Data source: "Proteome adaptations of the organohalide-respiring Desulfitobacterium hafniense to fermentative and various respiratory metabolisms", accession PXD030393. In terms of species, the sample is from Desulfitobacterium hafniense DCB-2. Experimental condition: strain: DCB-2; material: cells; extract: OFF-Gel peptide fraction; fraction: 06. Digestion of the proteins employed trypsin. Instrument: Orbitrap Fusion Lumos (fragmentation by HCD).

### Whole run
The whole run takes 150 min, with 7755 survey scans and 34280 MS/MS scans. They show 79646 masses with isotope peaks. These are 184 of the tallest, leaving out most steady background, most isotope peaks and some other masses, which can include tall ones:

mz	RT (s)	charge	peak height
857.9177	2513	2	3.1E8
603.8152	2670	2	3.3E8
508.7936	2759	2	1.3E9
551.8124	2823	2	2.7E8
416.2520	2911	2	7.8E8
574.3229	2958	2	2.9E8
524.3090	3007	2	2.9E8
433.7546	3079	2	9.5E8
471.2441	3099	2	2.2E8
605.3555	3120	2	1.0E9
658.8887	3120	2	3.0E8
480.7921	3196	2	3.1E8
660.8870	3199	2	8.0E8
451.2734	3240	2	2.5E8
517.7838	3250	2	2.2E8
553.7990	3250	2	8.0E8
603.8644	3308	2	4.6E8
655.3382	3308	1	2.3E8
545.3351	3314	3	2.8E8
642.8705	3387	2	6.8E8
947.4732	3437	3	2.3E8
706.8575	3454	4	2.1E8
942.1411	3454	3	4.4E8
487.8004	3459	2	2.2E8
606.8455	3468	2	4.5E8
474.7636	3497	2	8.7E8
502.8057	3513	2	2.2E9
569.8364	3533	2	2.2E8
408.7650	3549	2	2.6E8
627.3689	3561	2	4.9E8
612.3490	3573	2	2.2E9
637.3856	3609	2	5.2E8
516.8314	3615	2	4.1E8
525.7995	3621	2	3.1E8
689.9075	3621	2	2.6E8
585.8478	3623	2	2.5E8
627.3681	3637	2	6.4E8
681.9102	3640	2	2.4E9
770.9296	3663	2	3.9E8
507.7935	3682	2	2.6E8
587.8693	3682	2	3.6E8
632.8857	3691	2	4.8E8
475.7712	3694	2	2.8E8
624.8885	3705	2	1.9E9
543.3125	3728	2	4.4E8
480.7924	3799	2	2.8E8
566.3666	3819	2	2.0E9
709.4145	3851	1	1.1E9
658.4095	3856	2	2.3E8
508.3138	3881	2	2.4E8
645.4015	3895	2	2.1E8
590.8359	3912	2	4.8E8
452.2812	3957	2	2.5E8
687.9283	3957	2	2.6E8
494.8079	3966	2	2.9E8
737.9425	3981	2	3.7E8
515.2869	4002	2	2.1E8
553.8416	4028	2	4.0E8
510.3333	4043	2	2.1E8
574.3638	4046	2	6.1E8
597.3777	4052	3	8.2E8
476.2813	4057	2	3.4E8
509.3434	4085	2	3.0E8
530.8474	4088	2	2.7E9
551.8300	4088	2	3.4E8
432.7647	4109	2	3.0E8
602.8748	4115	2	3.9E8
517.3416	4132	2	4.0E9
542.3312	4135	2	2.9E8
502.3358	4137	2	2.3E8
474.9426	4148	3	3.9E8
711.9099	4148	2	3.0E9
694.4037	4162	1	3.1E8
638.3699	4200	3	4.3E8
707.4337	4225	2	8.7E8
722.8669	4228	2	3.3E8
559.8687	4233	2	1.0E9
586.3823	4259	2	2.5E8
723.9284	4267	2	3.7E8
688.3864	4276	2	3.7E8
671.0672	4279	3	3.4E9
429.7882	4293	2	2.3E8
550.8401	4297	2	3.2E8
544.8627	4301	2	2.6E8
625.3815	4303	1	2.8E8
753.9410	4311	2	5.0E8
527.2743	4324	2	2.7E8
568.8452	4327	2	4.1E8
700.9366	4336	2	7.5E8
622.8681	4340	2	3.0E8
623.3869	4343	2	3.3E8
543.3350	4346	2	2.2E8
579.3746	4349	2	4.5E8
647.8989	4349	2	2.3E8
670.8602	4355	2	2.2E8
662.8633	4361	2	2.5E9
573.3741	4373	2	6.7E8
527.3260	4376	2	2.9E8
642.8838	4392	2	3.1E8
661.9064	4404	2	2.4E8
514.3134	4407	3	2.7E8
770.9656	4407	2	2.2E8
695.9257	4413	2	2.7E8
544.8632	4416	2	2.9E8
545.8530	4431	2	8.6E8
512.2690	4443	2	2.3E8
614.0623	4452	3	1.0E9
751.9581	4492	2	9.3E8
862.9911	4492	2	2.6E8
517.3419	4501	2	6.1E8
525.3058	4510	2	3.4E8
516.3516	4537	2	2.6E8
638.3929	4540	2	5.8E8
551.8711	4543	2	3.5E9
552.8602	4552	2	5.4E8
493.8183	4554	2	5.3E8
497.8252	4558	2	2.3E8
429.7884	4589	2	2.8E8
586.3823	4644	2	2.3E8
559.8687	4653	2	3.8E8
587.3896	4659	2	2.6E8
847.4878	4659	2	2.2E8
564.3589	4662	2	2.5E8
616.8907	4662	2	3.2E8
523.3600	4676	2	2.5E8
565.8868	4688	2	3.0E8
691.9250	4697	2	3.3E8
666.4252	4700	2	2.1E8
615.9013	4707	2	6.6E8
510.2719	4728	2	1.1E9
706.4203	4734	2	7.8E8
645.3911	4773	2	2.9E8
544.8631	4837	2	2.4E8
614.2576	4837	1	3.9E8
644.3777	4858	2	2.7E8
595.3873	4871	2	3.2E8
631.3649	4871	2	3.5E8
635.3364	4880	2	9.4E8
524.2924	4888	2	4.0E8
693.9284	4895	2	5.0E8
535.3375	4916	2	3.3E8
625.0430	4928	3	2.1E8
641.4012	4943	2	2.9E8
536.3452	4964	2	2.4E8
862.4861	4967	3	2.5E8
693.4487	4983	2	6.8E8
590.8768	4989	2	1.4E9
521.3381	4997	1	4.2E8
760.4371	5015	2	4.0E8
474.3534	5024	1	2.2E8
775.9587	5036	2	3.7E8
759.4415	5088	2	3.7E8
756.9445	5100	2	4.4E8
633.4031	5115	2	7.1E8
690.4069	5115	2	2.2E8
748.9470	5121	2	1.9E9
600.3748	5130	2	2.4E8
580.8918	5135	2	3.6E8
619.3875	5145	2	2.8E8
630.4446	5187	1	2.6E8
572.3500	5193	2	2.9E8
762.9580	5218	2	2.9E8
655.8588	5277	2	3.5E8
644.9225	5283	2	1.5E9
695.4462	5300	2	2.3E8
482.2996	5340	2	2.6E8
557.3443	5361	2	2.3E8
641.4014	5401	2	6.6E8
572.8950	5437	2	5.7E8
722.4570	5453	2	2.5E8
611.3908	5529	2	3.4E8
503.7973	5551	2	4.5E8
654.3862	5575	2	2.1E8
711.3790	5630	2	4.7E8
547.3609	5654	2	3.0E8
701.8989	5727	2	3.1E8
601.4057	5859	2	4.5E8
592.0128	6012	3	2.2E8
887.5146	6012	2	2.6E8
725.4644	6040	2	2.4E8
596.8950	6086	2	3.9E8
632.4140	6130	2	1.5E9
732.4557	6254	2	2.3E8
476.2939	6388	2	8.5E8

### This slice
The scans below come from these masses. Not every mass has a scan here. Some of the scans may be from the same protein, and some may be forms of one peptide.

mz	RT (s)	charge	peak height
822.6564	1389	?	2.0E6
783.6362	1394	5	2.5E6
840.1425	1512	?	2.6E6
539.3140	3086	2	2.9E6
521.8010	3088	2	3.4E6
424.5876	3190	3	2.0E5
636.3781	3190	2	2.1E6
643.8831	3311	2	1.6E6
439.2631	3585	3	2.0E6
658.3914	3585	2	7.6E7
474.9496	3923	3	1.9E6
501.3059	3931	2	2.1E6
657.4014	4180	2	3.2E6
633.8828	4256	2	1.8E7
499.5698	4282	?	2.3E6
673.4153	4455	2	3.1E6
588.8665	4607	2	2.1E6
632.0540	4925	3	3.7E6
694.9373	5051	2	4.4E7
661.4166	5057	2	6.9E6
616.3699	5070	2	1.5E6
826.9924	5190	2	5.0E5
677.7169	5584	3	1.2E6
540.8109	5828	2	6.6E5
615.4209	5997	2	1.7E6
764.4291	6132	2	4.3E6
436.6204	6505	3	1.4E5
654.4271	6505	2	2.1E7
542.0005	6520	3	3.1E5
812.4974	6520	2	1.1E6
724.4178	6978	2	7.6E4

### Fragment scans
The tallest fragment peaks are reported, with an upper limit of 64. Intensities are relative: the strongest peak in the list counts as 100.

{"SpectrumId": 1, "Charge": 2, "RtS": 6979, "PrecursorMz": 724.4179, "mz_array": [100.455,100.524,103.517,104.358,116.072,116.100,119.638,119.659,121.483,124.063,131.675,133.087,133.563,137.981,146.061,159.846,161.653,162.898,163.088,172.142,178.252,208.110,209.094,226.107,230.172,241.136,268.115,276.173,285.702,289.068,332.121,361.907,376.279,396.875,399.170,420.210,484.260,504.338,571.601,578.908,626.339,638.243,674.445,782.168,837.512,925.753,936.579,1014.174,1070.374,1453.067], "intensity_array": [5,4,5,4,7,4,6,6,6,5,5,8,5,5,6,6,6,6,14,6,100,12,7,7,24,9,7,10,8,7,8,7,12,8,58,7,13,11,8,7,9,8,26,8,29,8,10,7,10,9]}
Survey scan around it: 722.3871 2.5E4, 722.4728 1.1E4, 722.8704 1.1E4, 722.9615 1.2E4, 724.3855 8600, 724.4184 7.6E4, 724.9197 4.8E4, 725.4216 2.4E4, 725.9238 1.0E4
Matched peaks: no assignments
Match: not identified

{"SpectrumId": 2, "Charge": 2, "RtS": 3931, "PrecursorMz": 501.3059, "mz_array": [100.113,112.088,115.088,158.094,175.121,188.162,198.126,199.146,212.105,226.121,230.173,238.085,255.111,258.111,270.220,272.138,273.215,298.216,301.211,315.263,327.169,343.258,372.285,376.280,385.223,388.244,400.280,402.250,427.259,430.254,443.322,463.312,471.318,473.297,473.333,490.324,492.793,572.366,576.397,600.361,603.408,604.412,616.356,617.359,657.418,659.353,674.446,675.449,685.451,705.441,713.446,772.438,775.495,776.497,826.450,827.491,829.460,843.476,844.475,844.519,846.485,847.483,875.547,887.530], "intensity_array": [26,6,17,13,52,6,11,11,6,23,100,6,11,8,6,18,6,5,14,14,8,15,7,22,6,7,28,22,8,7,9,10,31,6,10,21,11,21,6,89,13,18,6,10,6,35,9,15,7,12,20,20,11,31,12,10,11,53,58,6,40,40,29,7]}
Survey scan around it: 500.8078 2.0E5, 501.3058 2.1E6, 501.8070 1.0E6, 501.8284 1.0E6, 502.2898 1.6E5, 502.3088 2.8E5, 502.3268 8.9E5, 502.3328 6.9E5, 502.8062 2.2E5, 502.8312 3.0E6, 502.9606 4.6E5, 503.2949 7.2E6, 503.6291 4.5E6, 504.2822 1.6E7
Matched peaks: 175.121 -> y1; 402.250 -> y3; 659.353 -> y6; 343.258 -> b1; 400.280 -> b2; 471.318 -> b3; 600.361 -> b4; 713.446 -> b5; 827.491 -> b6; 158.094 -> y1-NH3; 272.138 -> y2-NH3; 385.223 -> y3-NH3; 315.263 -> a1; 372.285 -> a2; 443.322 -> a3; 572.366 -> a4; 685.451 -> a5; 492.793 -> parent-NH3^2+; 258.111 -> internal GAE; 112.088 -> immonium R-NH3; 230.173 -> cleaved tag
Match: (tmt)-LGAELNR, very strong
Source protein: Peptidase U62 modulator of DNA gyrase (Dhaf_4088, B8FT81)

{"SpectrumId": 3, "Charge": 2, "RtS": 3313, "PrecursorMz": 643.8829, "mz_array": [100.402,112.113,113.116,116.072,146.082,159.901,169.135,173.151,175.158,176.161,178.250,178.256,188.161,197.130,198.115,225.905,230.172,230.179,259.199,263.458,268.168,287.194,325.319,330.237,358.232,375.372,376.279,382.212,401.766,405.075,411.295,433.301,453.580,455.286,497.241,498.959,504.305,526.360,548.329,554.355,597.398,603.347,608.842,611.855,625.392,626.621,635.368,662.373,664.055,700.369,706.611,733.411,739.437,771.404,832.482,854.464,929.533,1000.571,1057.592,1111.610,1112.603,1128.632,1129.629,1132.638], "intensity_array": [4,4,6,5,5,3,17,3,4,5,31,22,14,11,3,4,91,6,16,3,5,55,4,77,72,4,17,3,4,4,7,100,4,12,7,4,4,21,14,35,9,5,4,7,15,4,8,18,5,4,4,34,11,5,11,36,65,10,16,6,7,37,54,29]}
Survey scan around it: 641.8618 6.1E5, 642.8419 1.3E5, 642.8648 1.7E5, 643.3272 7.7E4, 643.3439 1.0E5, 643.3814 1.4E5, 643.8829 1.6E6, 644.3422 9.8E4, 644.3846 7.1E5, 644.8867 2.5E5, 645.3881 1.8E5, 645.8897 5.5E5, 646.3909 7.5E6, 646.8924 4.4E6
Matched peaks: 376.279 -> y1; 433.301 -> y2; 548.329 -> y3; 662.373 -> y4; 733.411 -> y5; 832.482 -> y6; 929.533 -> y7; 1000.571 -> y8; 287.194 -> b1; 358.232 -> b2; 455.286 -> b3; 554.355 -> b4; 625.392 -> b5; 739.437 -> b6; 854.464 -> b7; 259.199 -> a1; 330.237 -> a2; 526.360 -> a4; 597.398 -> a5; 635.368 -> parent-NH3^2+; 169.135 -> internal PV-CO; 197.130 -> internal PV; 268.168 -> internal APV; 382.212 -> internal PVAN; 497.241 -> internal PVAND; 230.172 -> cleaved tag
Match: (tmt)-GAPVANDGK(tmt), very strong
Source protein: Uncharacterized protein (Dhaf_3035, B8FZZ7)

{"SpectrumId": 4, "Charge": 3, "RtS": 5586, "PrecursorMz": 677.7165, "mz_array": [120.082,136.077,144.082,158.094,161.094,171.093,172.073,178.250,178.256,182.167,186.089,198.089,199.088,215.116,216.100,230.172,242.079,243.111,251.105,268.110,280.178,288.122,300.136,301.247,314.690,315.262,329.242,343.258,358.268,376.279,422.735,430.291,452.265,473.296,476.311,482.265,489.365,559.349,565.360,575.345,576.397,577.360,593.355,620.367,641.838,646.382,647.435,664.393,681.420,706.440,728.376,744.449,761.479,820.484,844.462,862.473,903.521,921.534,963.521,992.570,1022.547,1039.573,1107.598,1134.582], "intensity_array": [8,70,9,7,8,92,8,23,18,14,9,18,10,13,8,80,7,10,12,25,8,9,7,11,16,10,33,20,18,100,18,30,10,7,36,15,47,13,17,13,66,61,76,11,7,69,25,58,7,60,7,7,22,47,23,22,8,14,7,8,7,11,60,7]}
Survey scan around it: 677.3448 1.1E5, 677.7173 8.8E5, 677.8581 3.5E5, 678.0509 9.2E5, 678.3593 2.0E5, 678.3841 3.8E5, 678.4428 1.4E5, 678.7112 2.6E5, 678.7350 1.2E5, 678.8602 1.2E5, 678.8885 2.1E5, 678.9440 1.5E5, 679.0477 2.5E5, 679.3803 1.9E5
Matched peaks: 376.279 -> y1; 489.365 -> y2; 576.397 -> y3; 647.435 -> y4; 761.479 -> y5; 1039.573 -> y7; 343.258 -> b1; 430.291 -> b2; 593.355 -> b3; 706.440 -> b4; 820.484 -> b5; 921.534 -> b6; 992.570 -> b7; 1107.598 -> b8; 358.268 -> y1-H2O; 744.449 -> y5-NH3; 1022.547 -> y7-NH3; 575.345 -> b3-H2O; 903.521 -> b6-H2O; 315.262 -> a1; 565.360 -> a3; 158.094 -> internal NA-CO; 186.089 -> internal NA; 198.089 -> internal NT-H2O; 216.100 -> internal NT; 251.105 -> internal SY; 288.122 -> internal TAD; 136.077 -> immonium Y; 230.172 -> cleaved tag
Match: (tmt)-ISYLNTADYNASIK(tmt), very strong
Source protein: Uncharacterized protein (Dhaf_0623, B8FV43)

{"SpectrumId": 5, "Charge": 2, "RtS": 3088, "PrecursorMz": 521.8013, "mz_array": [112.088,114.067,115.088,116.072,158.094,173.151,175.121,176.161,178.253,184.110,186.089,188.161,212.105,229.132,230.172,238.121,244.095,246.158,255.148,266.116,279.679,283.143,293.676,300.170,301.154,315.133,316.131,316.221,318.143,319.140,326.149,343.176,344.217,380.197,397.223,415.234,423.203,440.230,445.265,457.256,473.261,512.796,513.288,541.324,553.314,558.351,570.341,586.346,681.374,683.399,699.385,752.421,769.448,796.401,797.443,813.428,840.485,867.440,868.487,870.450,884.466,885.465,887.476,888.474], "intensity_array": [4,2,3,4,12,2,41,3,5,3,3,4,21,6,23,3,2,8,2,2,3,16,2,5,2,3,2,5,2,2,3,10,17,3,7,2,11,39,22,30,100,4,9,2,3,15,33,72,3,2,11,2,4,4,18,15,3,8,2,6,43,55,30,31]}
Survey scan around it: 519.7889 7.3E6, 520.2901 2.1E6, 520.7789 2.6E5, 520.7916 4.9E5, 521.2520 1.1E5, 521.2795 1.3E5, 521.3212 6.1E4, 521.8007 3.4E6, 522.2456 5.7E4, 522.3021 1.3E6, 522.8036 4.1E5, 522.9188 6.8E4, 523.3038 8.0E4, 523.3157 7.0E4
Matched peaks: 175.121 -> y1; 246.158 -> y2; 457.256 -> y4; 229.132 -> y4^2+; 570.341 -> y5; 699.385 -> y6; 344.217 -> b1; 473.261 -> b2; 586.346 -> b3; 683.399 -> b4; 797.443 -> b5; 868.487 -> b6; 158.094 -> y1-NH3; 343.176 -> y3-NH3; 440.230 -> y4-NH3; 553.314 -> y5-NH3; 681.374 -> y6-H2O; 316.221 -> a1; 445.265 -> a2; 558.351 -> a3; 769.448 -> a5; 840.485 -> a6; 512.796 -> parent-H2O^2+; 513.288 -> parent-NH3^2+; 184.110 -> internal PN-CO; 186.089 -> internal NA; 212.105 -> internal PN; 283.143 -> internal PNA; 112.088 -> immonium R-NH3; 230.172 -> cleaved tag
Match: (tmt)-NEIPNAR, very strong
Source protein: Flagellar protein FlaG protein (Dhaf_4161, B8FTS7)

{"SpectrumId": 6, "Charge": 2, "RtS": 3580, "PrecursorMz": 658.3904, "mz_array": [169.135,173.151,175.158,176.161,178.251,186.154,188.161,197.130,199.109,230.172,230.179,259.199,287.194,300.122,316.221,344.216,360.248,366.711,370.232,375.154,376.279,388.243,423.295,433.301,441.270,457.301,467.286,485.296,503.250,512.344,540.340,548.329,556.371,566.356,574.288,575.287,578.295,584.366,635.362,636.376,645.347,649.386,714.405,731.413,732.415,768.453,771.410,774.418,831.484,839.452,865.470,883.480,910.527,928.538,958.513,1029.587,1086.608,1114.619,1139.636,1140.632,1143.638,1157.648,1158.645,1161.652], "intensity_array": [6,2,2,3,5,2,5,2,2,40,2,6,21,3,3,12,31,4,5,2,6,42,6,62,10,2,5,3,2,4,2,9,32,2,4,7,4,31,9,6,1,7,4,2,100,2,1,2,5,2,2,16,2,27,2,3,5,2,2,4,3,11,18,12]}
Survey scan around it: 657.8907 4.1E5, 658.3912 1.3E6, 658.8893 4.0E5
Matched peaks: 376.279 -> y1; 433.301 -> y2; 548.329 -> y3; 635.362 -> y4; 732.415 -> y5; 366.711 -> y5^2+; 831.484 -> y6; 928.538 -> y7; 1029.587 -> y8; 287.194 -> b1; 388.243 -> b2; 485.296 -> b3; 584.366 -> b4; 768.453 -> b6; 883.480 -> b7; 714.405 -> y5-H2O; 910.527 -> y7-H2O; 370.232 -> b2-H2O; 467.286 -> b3-H2O; 566.356 -> b4-H2O; 865.470 -> b7-H2O; 259.199 -> a1; 360.248 -> a2; 457.301 -> a3; 556.371 -> a4; 649.386 -> parent-H2O^2+; 169.135 -> internal PV-CO; 197.130 -> internal PV; 199.109 -> internal TP; 300.122 -> internal PSD; 230.172 -> cleaved tag
Match: (tmt)-GTPVPSDGK(tmt), very strong
Source protein: Uncharacterized protein (Dhaf_3035, B8FZZ7)

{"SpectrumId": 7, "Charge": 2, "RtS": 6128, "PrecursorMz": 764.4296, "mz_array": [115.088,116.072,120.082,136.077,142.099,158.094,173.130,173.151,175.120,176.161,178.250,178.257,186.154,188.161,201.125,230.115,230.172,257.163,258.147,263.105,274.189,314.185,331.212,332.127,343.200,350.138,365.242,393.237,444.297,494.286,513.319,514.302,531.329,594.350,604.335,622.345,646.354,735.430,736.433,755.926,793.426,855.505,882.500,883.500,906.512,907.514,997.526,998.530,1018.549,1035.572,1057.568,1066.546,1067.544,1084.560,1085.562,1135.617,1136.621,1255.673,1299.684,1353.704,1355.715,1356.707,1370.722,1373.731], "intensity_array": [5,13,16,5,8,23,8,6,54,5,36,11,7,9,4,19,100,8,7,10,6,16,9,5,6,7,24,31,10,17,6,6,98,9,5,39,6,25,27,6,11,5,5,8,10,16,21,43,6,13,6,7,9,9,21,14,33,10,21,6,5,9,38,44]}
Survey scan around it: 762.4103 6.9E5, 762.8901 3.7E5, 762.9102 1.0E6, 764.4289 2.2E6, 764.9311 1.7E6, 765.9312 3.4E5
Matched peaks: 175.120 -> y1; 274.189 -> y2; 331.212 -> y3; 444.297 -> y4; 531.329 -> y5; 646.354 -> y6; 793.426 -> y7; 906.512 -> y8; 1135.617 -> y10; 393.237 -> b1; 494.286 -> b2; 622.345 -> b3; 735.430 -> b4; 882.500 -> b5; 997.526 -> b6; 1084.560 -> b7; 158.094 -> y1-NH3; 257.163 -> y2-NH3; 314.185 -> y3-NH3; 513.319 -> y5-H2O; 514.302 -> y5-NH3; 604.335 -> b3-H2O; 1066.546 -> b7-H2O; 365.242 -> a1; 594.350 -> a3; 173.130 -> internal SI-CO; 201.125 -> internal SI; 230.115 -> internal TQ; 258.147 -> internal SIG; 263.105 -> internal FD; 332.127 -> internal FDS-H2O; 343.200 -> internal TQL; 350.138 -> internal FDS; 120.082 -> immonium F; 136.077 -> immonium Y; 230.172 -> cleaved tag; 1067.544 -> b7-H2O isotope
Match: (tmt)-YTQLFDSIGVR, very strong
Source protein: Uncharacterized protein (Dhaf_0623, B8FV43)

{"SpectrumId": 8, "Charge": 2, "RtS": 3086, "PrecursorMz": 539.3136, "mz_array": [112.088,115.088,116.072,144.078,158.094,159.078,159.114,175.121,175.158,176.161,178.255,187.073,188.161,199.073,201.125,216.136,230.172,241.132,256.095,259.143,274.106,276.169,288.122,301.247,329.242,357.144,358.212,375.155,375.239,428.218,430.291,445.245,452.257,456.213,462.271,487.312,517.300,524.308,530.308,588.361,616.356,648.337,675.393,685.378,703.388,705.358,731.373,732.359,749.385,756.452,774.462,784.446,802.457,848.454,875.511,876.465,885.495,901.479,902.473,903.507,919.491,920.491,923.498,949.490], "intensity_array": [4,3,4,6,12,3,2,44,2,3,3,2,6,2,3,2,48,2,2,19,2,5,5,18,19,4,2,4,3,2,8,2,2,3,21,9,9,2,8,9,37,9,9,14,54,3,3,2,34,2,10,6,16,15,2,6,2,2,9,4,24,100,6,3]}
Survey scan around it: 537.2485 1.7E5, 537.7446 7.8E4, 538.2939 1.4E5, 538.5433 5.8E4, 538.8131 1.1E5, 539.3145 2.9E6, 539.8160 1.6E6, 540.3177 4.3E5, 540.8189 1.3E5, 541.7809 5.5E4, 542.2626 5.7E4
Matched peaks: 175.121 -> y1; 276.169 -> y2; 375.239 -> y3; 462.271 -> y4; 648.337 -> y6; 749.385 -> y7; 329.242 -> b1; 430.291 -> b2; 487.312 -> b3; 616.356 -> b4; 703.388 -> b5; 802.457 -> b6; 903.507 -> b7; 158.094 -> y1-NH3; 259.143 -> y2-NH3; 358.212 -> y3-NH3; 445.245 -> y4-NH3; 731.373 -> y7-H2O; 732.359 -> y7-NH3; 685.378 -> b5-H2O; 784.446 -> b6-H2O; 885.495 -> b7-H2O; 301.247 -> a1; 588.361 -> a4; 675.393 -> a5; 774.462 -> a6; 875.511 -> a7; 530.308 -> parent-H2O^2+; 159.078 -> internal TG; 187.073 -> internal GE; 201.125 -> internal VT; 256.095 -> internal GES-H2O; 274.106 -> internal GES; 288.122 -> internal TGE; 375.155 -> internal TGES; 112.088 -> immonium R-NH3; 230.172 -> cleaved tag
Match: (tmt)-VTGESVTR, very strong
Source protein: Transcriptional regulator, AraC family (Dhaf_0526, B8FUU7)

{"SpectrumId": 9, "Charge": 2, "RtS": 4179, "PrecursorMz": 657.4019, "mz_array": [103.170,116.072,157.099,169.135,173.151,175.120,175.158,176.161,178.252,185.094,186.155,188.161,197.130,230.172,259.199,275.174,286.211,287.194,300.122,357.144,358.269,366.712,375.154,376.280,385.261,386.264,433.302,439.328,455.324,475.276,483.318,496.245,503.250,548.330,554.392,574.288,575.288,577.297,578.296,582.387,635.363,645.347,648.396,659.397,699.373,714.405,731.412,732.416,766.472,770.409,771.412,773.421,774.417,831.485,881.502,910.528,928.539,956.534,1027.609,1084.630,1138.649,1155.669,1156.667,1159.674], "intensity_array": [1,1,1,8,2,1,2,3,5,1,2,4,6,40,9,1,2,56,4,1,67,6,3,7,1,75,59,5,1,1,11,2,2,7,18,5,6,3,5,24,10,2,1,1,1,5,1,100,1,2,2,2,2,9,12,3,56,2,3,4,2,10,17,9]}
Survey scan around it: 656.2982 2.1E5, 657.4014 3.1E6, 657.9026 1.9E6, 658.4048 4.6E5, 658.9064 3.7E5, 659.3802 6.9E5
Matched peaks: 376.280 -> y1; 433.302 -> y2; 548.330 -> y3; 635.363 -> y4; 732.416 -> y5; 366.712 -> y5^2+; 831.485 -> y6; 928.539 -> y7; 1027.609 -> y8; 287.194 -> b1; 386.264 -> b2; 483.318 -> b3; 582.387 -> b4; 766.472 -> b6; 881.502 -> b7; 714.405 -> y5-H2O; 910.528 -> y7-H2O; 259.199 -> a1; 358.269 -> a2; 455.324 -> a3; 554.392 -> a4; 648.396 -> parent-H2O^2+; 157.099 -> internal PS-CO; 169.135 -> internal VP-CO; 185.094 -> internal PS; 197.130 -> internal VP; 300.122 -> internal PSD; 357.144 -> internal PSDG; 496.245 -> internal PVPSD; 230.172 -> cleaved tag
Match: (tmt)-GVPVPSDGK(tmt), very strong
Source protein: Uncharacterized protein (Dhaf_3035, B8FZZ7)

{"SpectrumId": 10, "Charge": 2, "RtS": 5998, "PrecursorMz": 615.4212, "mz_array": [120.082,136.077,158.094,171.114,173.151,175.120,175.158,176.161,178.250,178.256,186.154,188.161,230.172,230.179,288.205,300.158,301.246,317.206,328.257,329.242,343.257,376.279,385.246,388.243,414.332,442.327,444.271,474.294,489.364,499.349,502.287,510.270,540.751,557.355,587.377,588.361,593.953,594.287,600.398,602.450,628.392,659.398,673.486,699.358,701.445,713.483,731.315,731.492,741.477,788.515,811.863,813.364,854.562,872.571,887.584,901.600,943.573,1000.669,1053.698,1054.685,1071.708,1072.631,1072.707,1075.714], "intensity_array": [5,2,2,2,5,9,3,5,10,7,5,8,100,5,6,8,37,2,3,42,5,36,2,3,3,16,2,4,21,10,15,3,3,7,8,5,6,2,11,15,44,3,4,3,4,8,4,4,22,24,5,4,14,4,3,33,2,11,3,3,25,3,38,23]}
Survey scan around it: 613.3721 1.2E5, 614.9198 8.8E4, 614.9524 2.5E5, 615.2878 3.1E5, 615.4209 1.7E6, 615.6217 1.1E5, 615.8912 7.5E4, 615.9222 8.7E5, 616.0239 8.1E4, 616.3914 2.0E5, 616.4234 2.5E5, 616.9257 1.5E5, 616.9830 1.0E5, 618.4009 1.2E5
Matched peaks: 376.279 -> y1; 489.364 -> y2; 602.450 -> y3; 731.492 -> y4; 788.515 -> y5; 901.600 -> y6; 329.242 -> b1; 442.327 -> b2; 499.349 -> b3; 628.392 -> b4; 741.477 -> b5; 854.562 -> b6; 713.483 -> y4-H2O; 301.246 -> a1; 414.332 -> a2; 600.398 -> a4; 171.114 -> internal LG; 300.158 -> internal LGE; 230.172 -> cleaved tag
Match: (tmt)-VLGEILK(tmt), very strong
Source protein: 2'-5' RNA ligase (Dhaf_4887, B8G0E5)

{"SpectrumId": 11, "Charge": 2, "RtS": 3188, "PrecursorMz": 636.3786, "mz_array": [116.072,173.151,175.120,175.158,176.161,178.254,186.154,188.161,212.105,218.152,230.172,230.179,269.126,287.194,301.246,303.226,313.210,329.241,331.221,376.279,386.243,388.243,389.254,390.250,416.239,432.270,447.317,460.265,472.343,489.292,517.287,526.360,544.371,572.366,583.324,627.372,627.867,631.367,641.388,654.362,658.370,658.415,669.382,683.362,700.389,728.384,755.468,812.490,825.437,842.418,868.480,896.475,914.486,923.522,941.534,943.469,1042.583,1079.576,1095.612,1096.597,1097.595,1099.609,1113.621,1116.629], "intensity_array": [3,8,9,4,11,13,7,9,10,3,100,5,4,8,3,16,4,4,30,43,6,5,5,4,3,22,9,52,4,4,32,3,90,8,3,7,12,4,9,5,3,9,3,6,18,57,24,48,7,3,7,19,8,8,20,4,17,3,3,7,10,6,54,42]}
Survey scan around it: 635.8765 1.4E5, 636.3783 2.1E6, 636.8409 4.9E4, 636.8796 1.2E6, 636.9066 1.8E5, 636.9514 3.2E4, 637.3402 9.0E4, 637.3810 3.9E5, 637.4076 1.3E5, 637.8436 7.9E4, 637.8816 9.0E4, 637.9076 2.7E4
Matched peaks: 376.279 -> y1; 447.317 -> y2; 544.371 -> y3; 658.415 -> y4; 755.468 -> y5; 812.490 -> y6; 941.534 -> y7; 331.221 -> b1; 460.265 -> b2; 517.287 -> b3; 728.384 -> b5; 825.437 -> b6; 896.475 -> b7; 526.360 -> y3-H2O; 641.388 -> y4-NH3; 923.522 -> y7-H2O; 303.226 -> a1; 432.270 -> a2; 489.292 -> a3; 700.389 -> a5; 868.480 -> a7; 627.372 -> parent-H2O^2+; 627.867 -> parent-NH3^2+; 212.105 -> internal PN; 269.126 -> internal GPN; 230.172 -> cleaved tag
Match: (tmt)-TEGPNPAK(tmt), very strong
Source protein: Peptidase U62 modulator of DNA gyrase (Dhaf_4088, B8FT81)

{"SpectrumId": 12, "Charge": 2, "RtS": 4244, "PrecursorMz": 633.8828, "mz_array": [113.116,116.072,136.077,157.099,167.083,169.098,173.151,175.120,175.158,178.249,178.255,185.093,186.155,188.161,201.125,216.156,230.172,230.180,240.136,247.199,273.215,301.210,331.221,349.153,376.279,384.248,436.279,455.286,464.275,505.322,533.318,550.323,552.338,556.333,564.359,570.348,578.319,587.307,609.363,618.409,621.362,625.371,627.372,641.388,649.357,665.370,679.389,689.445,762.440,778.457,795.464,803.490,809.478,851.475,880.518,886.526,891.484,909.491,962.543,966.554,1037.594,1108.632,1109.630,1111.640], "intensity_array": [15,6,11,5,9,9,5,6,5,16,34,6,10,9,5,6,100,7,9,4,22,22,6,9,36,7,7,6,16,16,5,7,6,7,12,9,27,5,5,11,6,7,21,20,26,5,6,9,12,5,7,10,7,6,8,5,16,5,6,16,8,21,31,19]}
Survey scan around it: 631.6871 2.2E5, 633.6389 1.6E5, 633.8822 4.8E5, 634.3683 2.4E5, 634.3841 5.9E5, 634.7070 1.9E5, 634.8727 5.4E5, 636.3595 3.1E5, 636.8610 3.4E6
Matched peaks: 376.279 -> y1; 505.322 -> y2; 618.409 -> y3; 689.445 -> y4; 803.490 -> y5; 966.554 -> y6; 301.210 -> b1; 464.275 -> b2; 578.319 -> b3; 649.357 -> b4; 762.440 -> b5; 891.484 -> b6; 273.215 -> a1; 436.279 -> a2; 550.323 -> a3; 621.362 -> a4; 625.371 -> parent-NH3^2+; 349.153 -> internal YNA; 136.077 -> immonium Y; 230.172 -> cleaved tag
Match: (tmt)-AYNALEK(tmt), very strong
Source protein: ABC transporter related (Dhaf_1551, B8FP76)

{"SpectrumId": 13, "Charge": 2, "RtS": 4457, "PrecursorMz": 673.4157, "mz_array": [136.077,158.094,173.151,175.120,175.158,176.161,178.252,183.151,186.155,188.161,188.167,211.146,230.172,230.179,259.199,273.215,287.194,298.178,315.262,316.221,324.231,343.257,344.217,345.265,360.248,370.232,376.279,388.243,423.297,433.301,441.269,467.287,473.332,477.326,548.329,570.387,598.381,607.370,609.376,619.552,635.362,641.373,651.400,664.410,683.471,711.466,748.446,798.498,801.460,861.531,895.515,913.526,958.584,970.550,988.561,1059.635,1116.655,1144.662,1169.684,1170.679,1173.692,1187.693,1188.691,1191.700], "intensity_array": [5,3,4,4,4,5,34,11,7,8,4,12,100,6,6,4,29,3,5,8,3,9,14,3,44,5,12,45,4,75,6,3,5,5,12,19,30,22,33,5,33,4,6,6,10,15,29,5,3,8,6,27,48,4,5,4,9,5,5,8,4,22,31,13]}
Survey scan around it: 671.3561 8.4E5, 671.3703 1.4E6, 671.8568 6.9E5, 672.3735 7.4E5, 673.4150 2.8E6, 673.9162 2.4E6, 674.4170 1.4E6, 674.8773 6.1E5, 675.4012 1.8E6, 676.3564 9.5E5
Matched peaks: 376.279 -> y1; 433.301 -> y2; 548.329 -> y3; 635.362 -> y4; 748.446 -> y5; 861.531 -> y6; 958.584 -> y7; 1059.635 -> y8; 287.194 -> b1; 388.243 -> b2; 598.381 -> b4; 711.466 -> b5; 798.498 -> b6; 913.526 -> b7; 970.550 -> b8; 370.232 -> b2-H2O; 467.287 -> b3-H2O; 895.515 -> b7-H2O; 259.199 -> a1; 360.248 -> a2; 570.387 -> a4; 683.471 -> a5; 664.410 -> parent-H2O^2+; 183.151 -> internal PI-CO; 211.146 -> internal PI; 324.231 -> internal PIL; 230.172 -> cleaved tag
Match: (tmt)-GTPILSDGK(tmt), very strong
Source protein: Uncharacterized protein (Dhaf_3035, B8FZZ7)

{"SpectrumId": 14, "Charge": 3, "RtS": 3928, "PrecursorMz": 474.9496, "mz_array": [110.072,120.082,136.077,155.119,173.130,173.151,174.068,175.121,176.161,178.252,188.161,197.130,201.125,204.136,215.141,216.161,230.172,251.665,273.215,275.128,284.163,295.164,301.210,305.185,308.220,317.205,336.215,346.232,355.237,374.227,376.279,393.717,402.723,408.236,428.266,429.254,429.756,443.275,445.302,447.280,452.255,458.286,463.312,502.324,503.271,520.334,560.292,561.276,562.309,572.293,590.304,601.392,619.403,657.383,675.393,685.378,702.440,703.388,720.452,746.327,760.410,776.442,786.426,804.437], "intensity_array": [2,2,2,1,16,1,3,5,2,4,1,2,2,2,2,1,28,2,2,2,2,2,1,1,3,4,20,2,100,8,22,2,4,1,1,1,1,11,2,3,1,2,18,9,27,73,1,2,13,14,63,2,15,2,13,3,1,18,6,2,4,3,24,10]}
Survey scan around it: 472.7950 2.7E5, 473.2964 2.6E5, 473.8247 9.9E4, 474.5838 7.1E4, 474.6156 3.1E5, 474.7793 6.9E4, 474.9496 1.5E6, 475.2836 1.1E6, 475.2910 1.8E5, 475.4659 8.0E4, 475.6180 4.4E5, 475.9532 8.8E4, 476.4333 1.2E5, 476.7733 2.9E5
Matched peaks: 376.279 -> y1; 463.312 -> y2; 520.334 -> y3; 619.403 -> y4; 720.452 -> y5; 317.205 -> b1; 374.227 -> b2; 503.271 -> b3; 590.304 -> b4; 703.388 -> b5; 804.437 -> b6; 445.302 -> y2-H2O; 502.324 -> y3-H2O; 251.665 -> y3-H2O^2+; 601.392 -> y4-H2O; 702.440 -> y5-H2O; 572.293 -> b4-H2O; 685.378 -> b5-H2O; 786.426 -> b6-H2O; 346.232 -> a2; 562.309 -> a4; 675.393 -> a5; 776.442 -> a6; 173.130 -> internal SI-CO; 197.130 -> internal IT-H2O; 201.125 -> internal SI; 215.141 -> internal IT; 230.172 -> cleaved tag
Match: (tmt)-SGESITVGSK(tmt), very strong
Source protein: Substrate-binding region of ABC-type glycine betaine transport system (Dhaf_2802, B8FXA7)

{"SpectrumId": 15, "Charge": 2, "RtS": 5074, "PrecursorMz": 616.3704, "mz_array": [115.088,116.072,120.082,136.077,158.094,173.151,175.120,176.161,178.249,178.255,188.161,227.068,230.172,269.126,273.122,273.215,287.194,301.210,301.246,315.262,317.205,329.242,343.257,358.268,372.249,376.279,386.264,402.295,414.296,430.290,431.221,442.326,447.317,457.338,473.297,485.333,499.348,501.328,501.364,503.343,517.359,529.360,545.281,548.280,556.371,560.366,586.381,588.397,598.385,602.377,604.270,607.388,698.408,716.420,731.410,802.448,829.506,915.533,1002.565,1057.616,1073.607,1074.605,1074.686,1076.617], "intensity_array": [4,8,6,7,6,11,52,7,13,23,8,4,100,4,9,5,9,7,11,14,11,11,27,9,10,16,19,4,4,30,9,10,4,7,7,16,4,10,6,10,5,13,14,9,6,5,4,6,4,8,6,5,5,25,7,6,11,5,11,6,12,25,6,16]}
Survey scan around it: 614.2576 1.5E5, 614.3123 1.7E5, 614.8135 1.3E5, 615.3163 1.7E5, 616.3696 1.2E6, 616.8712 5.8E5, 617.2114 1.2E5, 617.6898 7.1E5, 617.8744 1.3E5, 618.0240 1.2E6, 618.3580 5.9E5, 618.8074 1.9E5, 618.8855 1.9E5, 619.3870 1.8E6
Matched peaks: 175.120 -> y1; 731.410 -> y6; 802.448 -> y7; 915.533 -> y8; 317.205 -> b1; 430.290 -> b2; 501.328 -> b3; 602.377 -> b4; 716.420 -> b5; 829.506 -> b6; 1057.616 -> b8; 158.094 -> y1-NH3; 273.122 -> y2-NH3; 698.408 -> b5-H2O; 402.295 -> a2; 230.172 -> cleaved tag
Match: (tmt)-SLATNLLDR, very strong
Source protein: Uncharacterized protein (Dhaf_3035, B8FZZ7)

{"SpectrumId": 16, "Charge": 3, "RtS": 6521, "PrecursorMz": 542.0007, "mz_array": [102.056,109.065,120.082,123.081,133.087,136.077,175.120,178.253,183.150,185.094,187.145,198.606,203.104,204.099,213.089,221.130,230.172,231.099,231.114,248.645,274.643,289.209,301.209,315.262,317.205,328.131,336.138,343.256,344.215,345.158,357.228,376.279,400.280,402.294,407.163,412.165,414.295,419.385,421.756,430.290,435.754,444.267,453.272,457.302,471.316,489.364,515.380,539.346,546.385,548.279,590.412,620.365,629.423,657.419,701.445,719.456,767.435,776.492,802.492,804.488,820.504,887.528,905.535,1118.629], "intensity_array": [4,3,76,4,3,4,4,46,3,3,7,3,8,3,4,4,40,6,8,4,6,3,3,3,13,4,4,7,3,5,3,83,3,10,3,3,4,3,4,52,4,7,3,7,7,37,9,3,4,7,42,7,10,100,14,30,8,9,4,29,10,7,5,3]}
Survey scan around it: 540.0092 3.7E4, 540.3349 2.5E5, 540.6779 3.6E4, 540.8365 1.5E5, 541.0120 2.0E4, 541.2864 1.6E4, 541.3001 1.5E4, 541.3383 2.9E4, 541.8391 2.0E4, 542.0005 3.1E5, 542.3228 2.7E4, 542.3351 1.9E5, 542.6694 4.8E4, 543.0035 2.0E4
Matched peaks: 376.279 -> y1; 489.364 -> y2; 590.412 -> y3; 719.456 -> y4; 820.504 -> y5; 317.205 -> b1; 430.290 -> b2; 657.419 -> b4; 804.488 -> b5; 905.535 -> b6; 701.445 -> y4-H2O; 802.492 -> y5-H2O; 887.528 -> b6-H2O; 289.209 -> a1; 402.294 -> a2; 515.380 -> a3; 629.423 -> a4; 776.492 -> a5; 203.104 -> internal TE-CO; 213.089 -> internal TE-H2O; 231.099 -> internal TE; 102.056 -> immonium E; 120.082 -> immonium F; 230.172 -> cleaved tag
Match: (tmt)-SLLNFTETLK(tmt), very strong
Source protein: Dihydropteroate synthase DHPS (Dhaf_3883, B8FSB1)

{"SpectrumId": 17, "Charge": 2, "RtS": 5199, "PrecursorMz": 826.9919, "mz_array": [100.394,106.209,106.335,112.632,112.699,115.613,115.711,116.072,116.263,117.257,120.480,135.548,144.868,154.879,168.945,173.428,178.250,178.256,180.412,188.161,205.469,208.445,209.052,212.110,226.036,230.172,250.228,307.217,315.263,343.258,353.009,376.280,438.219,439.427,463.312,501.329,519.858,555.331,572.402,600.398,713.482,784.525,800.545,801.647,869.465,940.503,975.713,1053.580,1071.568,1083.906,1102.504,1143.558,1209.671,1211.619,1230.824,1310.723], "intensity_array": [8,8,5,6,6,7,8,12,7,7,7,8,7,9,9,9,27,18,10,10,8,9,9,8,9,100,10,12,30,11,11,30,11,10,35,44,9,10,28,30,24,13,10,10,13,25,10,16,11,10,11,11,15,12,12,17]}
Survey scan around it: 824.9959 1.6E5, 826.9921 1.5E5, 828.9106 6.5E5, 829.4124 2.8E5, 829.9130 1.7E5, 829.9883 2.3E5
Matched peaks: 376.280 -> y1; 463.312 -> y2; 869.465 -> y5; 940.503 -> y6; 1053.580 -> y7; 1209.671 -> y9; 1310.723 -> y10; 343.258 -> b1; 501.329 -> b3; 600.398 -> b4; 713.482 -> b5; 784.525 -> b6; 315.263 -> a1; 572.402 -> a4; 230.172 -> cleaved tag
Match: (tmt)-ITGVIAYQDSK(tmt), very strong
Source protein: Fumarate reductase/succinate dehydrogenase flavoprotein domain protein (Dhaf_0779, B8FWV7)

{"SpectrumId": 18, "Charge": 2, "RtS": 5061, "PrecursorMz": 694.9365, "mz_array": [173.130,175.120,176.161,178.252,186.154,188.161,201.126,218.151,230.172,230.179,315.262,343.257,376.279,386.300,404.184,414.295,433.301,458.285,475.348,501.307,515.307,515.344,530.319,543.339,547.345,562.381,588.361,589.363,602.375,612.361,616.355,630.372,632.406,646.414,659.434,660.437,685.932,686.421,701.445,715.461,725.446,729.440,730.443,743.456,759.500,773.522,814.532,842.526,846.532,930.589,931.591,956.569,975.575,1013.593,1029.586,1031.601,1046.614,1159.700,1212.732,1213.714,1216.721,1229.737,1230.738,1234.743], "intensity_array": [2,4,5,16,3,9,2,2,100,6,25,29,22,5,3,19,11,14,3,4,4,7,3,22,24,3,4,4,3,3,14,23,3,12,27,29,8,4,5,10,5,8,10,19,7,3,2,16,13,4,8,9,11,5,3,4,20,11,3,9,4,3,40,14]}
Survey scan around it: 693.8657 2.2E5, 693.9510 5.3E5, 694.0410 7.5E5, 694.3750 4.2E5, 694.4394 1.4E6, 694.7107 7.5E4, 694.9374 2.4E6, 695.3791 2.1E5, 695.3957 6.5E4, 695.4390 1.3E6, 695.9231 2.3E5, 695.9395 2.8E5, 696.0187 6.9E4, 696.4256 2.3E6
Matched peaks: 376.279 -> y1; 433.301 -> y2; 547.345 -> y3; 646.414 -> y4; 759.500 -> y5; 846.532 -> y6; 975.575 -> y7; 1046.614 -> y8; 343.257 -> b1; 414.295 -> b2; 543.339 -> b3; 630.372 -> b4; 743.456 -> b5; 842.526 -> b6; 956.569 -> b7; 1013.593 -> b8; 530.319 -> y3-NH3; 1029.586 -> y8-NH3; 612.361 -> b4-H2O; 725.446 -> b5-H2O; 315.262 -> a1; 386.300 -> a2; 515.344 -> a3; 602.375 -> a4; 715.461 -> a5; 814.532 -> a6; 685.932 -> parent-H2O^2+; 686.421 -> parent-NH3^2+; 173.130 -> internal SL-CO; 201.126 -> internal SL; 230.172 -> cleaved tag
Match: (tmt)-LAESLVNGK(tmt), very strong
Source protein: UPF0251 protein Dhaf_1981 (Dhaf_1981, B8FRA6) (or a close relative)

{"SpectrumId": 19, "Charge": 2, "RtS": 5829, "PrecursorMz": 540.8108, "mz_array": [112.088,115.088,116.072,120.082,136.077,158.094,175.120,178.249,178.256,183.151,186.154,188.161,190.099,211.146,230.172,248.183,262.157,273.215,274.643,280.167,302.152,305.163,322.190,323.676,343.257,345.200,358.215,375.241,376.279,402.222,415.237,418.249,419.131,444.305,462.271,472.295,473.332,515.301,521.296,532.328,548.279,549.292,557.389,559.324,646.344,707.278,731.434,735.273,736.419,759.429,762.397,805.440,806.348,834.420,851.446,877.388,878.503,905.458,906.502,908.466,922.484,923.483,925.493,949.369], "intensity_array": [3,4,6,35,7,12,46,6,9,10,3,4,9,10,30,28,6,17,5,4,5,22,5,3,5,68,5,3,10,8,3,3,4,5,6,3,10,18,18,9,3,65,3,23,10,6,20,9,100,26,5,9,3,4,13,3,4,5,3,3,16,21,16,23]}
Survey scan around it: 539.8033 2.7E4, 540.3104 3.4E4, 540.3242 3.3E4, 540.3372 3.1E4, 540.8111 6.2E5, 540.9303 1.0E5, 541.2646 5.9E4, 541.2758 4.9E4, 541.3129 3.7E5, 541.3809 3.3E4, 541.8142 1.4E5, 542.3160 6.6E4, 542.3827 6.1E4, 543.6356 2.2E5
Matched peaks: 175.120 -> y1; 322.190 -> y2; 532.328 -> y4; 736.419 -> y6; 345.200 -> b1; 402.222 -> b2; 549.292 -> b3; 646.344 -> b4; 759.429 -> b5; 906.502 -> b6; 158.094 -> y1-NH3; 305.163 -> y2-NH3; 418.249 -> y3-NH3; 515.301 -> y4-NH3; 521.296 -> a3; 731.434 -> a5; 878.503 -> a6; 183.151 -> internal PL-CO; 211.146 -> internal PL; 302.152 -> internal GFP; 358.215 -> internal FPL; 415.237 -> internal GFPL; 112.088 -> immonium R-NH3; 120.082 -> immonium F; 230.172 -> cleaved tag
Match: (tmt)-N(deam)GFPLFR, very strong
Source protein: Phosphatidylglycerol--prolipoprotein diacylglyceryl transferase (lgt, B8FP79)

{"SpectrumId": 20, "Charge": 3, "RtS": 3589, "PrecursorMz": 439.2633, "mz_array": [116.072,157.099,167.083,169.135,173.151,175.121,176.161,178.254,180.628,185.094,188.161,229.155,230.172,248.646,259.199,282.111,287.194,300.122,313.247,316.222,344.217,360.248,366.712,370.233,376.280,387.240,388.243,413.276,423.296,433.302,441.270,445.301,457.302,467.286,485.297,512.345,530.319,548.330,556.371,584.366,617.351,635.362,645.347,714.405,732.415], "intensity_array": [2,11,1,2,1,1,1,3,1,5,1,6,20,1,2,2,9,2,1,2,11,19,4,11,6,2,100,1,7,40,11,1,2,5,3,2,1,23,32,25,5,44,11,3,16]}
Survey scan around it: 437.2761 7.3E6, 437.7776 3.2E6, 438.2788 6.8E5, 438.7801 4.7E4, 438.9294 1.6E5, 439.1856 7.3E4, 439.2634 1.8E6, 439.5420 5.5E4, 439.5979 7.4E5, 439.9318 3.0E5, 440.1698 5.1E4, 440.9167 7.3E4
Same neutral mass as scan 6, in a different charge state and at about the same time. Shared peaks include that scan's b3, b4, y1, y2, y3, y4, y5 and y5^2+.
Matched peaks: 376.280 -> y1; 433.302 -> y2; 548.330 -> y3; 635.362 -> y4; 732.415 -> y5; 366.712 -> y5^2+; 287.194 -> b1; 388.243 -> b2; 485.297 -> b3; 584.366 -> b4; 530.319 -> y3-H2O; 617.351 -> y4-H2O; 714.405 -> y5-H2O; 370.233 -> b2-H2O; 467.286 -> b3-H2O; 259.199 -> a1; 360.248 -> a2; 457.302 -> a3; 556.371 -> a4; 157.099 -> internal PS-CO; 167.083 -> internal PS-H2O; 185.094 -> internal PS; 282.111 -> internal PSD-H2O; 300.122 -> internal PSD; 230.172 -> cleaved tag
Match: (tmt)-GTPVPSDGK(tmt), very strong
Source protein: Uncharacterized protein (Dhaf_3035, B8FZZ7)

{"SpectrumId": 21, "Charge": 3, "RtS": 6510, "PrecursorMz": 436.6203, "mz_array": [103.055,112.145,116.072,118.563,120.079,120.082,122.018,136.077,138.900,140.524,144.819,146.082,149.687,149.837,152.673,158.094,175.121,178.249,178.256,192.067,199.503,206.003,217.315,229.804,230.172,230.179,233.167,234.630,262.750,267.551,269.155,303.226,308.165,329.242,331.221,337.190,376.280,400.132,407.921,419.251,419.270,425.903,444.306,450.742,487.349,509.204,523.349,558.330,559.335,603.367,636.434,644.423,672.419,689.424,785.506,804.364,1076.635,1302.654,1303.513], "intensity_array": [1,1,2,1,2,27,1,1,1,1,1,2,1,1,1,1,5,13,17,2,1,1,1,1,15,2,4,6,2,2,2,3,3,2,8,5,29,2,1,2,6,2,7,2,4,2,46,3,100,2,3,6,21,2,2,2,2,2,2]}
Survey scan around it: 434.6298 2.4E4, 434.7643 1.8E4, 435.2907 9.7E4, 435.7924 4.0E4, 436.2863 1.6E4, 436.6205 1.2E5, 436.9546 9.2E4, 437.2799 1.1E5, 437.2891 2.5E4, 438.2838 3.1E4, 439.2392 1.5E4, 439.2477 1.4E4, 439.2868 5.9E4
Matched peaks: 376.280 -> y1; 523.349 -> y2; 636.434 -> y3; 331.221 -> b1; 444.306 -> b2; 559.335 -> b3; 672.419 -> b4; 785.506 -> b5; 303.226 -> a1; 644.423 -> a4; 120.082 -> immonium F; 230.172 -> cleaved tag
Match: (tmt)-TIDLLFK(tmt), very strong
Source protein: Ribonuclease J (rnj, B8FQY7)

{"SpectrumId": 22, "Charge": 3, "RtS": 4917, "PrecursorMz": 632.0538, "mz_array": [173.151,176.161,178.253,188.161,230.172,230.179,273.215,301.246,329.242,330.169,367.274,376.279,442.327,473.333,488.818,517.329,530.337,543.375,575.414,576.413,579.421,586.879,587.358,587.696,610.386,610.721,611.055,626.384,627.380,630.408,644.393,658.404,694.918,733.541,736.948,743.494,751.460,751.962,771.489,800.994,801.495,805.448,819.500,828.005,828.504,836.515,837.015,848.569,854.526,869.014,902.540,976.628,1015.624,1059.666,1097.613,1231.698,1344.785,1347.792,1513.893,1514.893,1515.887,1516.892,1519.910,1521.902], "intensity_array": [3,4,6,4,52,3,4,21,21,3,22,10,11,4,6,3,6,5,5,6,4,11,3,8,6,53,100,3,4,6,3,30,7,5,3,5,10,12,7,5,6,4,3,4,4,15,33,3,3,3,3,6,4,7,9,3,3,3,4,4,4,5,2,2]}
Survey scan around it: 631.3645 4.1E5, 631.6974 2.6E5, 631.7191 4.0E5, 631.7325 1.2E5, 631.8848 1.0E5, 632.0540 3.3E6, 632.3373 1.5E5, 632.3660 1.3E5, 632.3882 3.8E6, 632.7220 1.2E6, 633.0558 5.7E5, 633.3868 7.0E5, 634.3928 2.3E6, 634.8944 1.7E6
Matched peaks: 376.279 -> y1; 733.541 -> y2; 367.274 -> y2^2+; 848.569 -> y3; 976.628 -> y5; 488.818 -> y5^2+; 329.242 -> b1; 442.327 -> b2; 543.375 -> b3; 658.404 -> b4; 771.489 -> b5; 1059.666 -> y6-CH4SO; 854.526 -> b6-CH4SO; 1097.613 -> b9-CH4SO; 301.246 -> a1; 630.408 -> a4; 743.494 -> a5; 610.721 -> parent-CH4SO^3+; 626.384 -> parent-NH3^3+; 330.169 -> internal LTD; 230.172 -> cleaved tag; 611.055 -> parent-CH4SO^3+ isotope
Match: (tmt)-VLTDLM(ox)GADK(tmt)K(tmt), very strong
Source protein: 3-dehydroquinate synthase (aroB, B8FQ90)

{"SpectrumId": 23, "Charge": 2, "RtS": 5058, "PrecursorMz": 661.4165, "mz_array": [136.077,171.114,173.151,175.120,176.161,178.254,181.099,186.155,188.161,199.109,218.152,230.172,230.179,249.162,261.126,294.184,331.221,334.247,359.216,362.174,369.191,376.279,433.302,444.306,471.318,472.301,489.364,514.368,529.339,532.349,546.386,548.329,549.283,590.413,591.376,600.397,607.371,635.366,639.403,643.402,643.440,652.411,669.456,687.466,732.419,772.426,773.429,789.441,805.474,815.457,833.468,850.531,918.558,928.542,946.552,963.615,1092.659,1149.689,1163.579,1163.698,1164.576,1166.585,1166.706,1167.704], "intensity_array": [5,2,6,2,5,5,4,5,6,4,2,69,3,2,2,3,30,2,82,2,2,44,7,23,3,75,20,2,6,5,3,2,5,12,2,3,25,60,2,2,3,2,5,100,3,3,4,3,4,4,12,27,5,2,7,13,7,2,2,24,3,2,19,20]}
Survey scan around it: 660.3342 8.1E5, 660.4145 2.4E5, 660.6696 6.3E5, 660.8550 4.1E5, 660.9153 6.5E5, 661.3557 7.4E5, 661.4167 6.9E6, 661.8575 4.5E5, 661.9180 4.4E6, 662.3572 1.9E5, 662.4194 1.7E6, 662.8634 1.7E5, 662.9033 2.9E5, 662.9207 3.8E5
Matched peaks: 376.279 -> y1; 489.364 -> y2; 590.413 -> y3; 687.466 -> y4; 850.531 -> y5; 963.615 -> y6; 359.216 -> b1; 472.301 -> b2; 635.366 -> b3; 732.419 -> b4; 833.468 -> b5; 946.552 -> b6; 669.456 -> y4-H2O; 815.457 -> b5-H2O; 928.542 -> b6-H2O; 331.221 -> a1; 444.306 -> a2; 607.371 -> a3; 805.474 -> a5; 918.558 -> a6; 652.411 -> parent-H2O^2+; 171.114 -> internal PT-CO; 181.099 -> internal PT-H2O; 199.109 -> internal PT; 261.126 -> internal YP; 362.174 -> internal YPT; 136.077 -> immonium Y; 230.172 -> cleaved tag
Match: (tmt)-ELYPTIK(tmt), very strong
Source protein: Dihydropteroate synthase DHPS (Dhaf_3883, B8FSB1)

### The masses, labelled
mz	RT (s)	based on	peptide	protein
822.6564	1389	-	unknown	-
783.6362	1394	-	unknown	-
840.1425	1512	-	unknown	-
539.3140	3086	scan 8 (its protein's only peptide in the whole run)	(tmt)-VTGESVTR	Transcriptional regulator, AraC family (B8FUU7) (rests on one peptide)
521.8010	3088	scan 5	(tmt)-NEIPNAR	Flagellar protein FlaG protein (B8FTS7)
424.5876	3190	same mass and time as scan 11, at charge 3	(tmt)-TEGPNPAK(tmt)	Peptidase U62 modulator of DNA gyrase (B8FT81)
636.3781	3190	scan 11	(tmt)-TEGPNPAK(tmt)	Peptidase U62 modulator of DNA gyrase (B8FT81)
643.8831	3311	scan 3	(tmt)-GAPVANDGK(tmt)	Uncharacterized protein (B8FZZ7)
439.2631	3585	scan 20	(tmt)-GTPVPSDGK(tmt)	Uncharacterized protein (B8FZZ7)
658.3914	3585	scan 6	(tmt)-GTPVPSDGK(tmt)	Uncharacterized protein (B8FZZ7)
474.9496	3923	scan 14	(tmt)-SGESITVGSK(tmt)	Substrate-binding region of ABC-type glycine betaine transport system (B8FXA7)
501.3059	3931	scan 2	(tmt)-LGAELNR	Peptidase U62 modulator of DNA gyrase (B8FT81)
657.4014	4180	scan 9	(tmt)-GVPVPSDGK(tmt)	Uncharacterized protein (B8FZZ7)
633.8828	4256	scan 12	(tmt)-AYNALEK(tmt)	ABC transporter related (B8FP76)
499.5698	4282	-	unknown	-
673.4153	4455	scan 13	(tmt)-GTPILSDGK(tmt)	Uncharacterized protein (B8FZZ7)
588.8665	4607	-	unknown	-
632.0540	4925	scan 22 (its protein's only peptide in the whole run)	(tmt)-VLTDLM(ox)GADK(tmt)K(tmt)	aroB (rests on one peptide)
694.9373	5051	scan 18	(tmt)-LAESLVNGK(tmt)	Dhaf_1981 (or a close relative)
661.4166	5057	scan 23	(tmt)-ELYPTIK(tmt)	Dihydropteroate synthase DHPS (B8FSB1)
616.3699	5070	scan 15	(tmt)-SLATNLLDR	Uncharacterized protein (B8FZZ7)
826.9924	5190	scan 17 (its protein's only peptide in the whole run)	(tmt)-ITGVIAYQDSK(tmt)	Fumarate reductase/succinate dehydrogenase flavoprotein domain protein (B8FWV7) (rests on one peptide)
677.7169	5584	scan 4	(tmt)-ISYLNTADYNASIK(tmt)	Uncharacterized protein (B8FV43)
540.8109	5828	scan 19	(tmt)-N(deam)GFPLFR	lgt
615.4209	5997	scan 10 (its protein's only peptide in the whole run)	(tmt)-VLGEILK(tmt)	2'-5' RNA ligase (B8G0E5) (rests on one peptide)
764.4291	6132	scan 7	(tmt)-YTQLFDSIGVR	Uncharacterized protein (B8FV43)
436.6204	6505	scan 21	(tmt)-TIDLLFK(tmt)	rnj
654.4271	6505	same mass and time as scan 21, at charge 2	(tmt)-TIDLLFK(tmt)	rnj
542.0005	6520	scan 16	(tmt)-SLLNFTETLK(tmt)	Dihydropteroate synthase DHPS (B8FSB1)
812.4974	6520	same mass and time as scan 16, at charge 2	(tmt)-SLLNFTETLK(tmt)	Dihydropteroate synthase DHPS (B8FSB1)
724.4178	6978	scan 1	unknown	-

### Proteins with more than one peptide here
- Scans 2 and 11: 2 peptides of Peptidase U62 modulator of DNA gyrase (Dhaf_4088, B8FT81). These scans cover residues 97-103 and 113-120 of its 498 residues.
- Scans 3, 6, 9, 13, 15 and 20: 5 peptides of Uncharacterized protein (Dhaf_3035, B8FZZ7). These scans cover residues 130-147, 382-399 and 528-536 of its 676 residues.
- Scans 4 and 7: 2 peptides of Uncharacterized protein (Dhaf_0623, B8FV43). These scans cover residues 309-322 and 328-338 of its 339 residues.
- Scans 16 and 23: 2 peptides of Dihydropteroate synthase DHPS (Dhaf_3883, B8FSB1). These scans cover residues 172-181 and 185-191 of its 268 residues.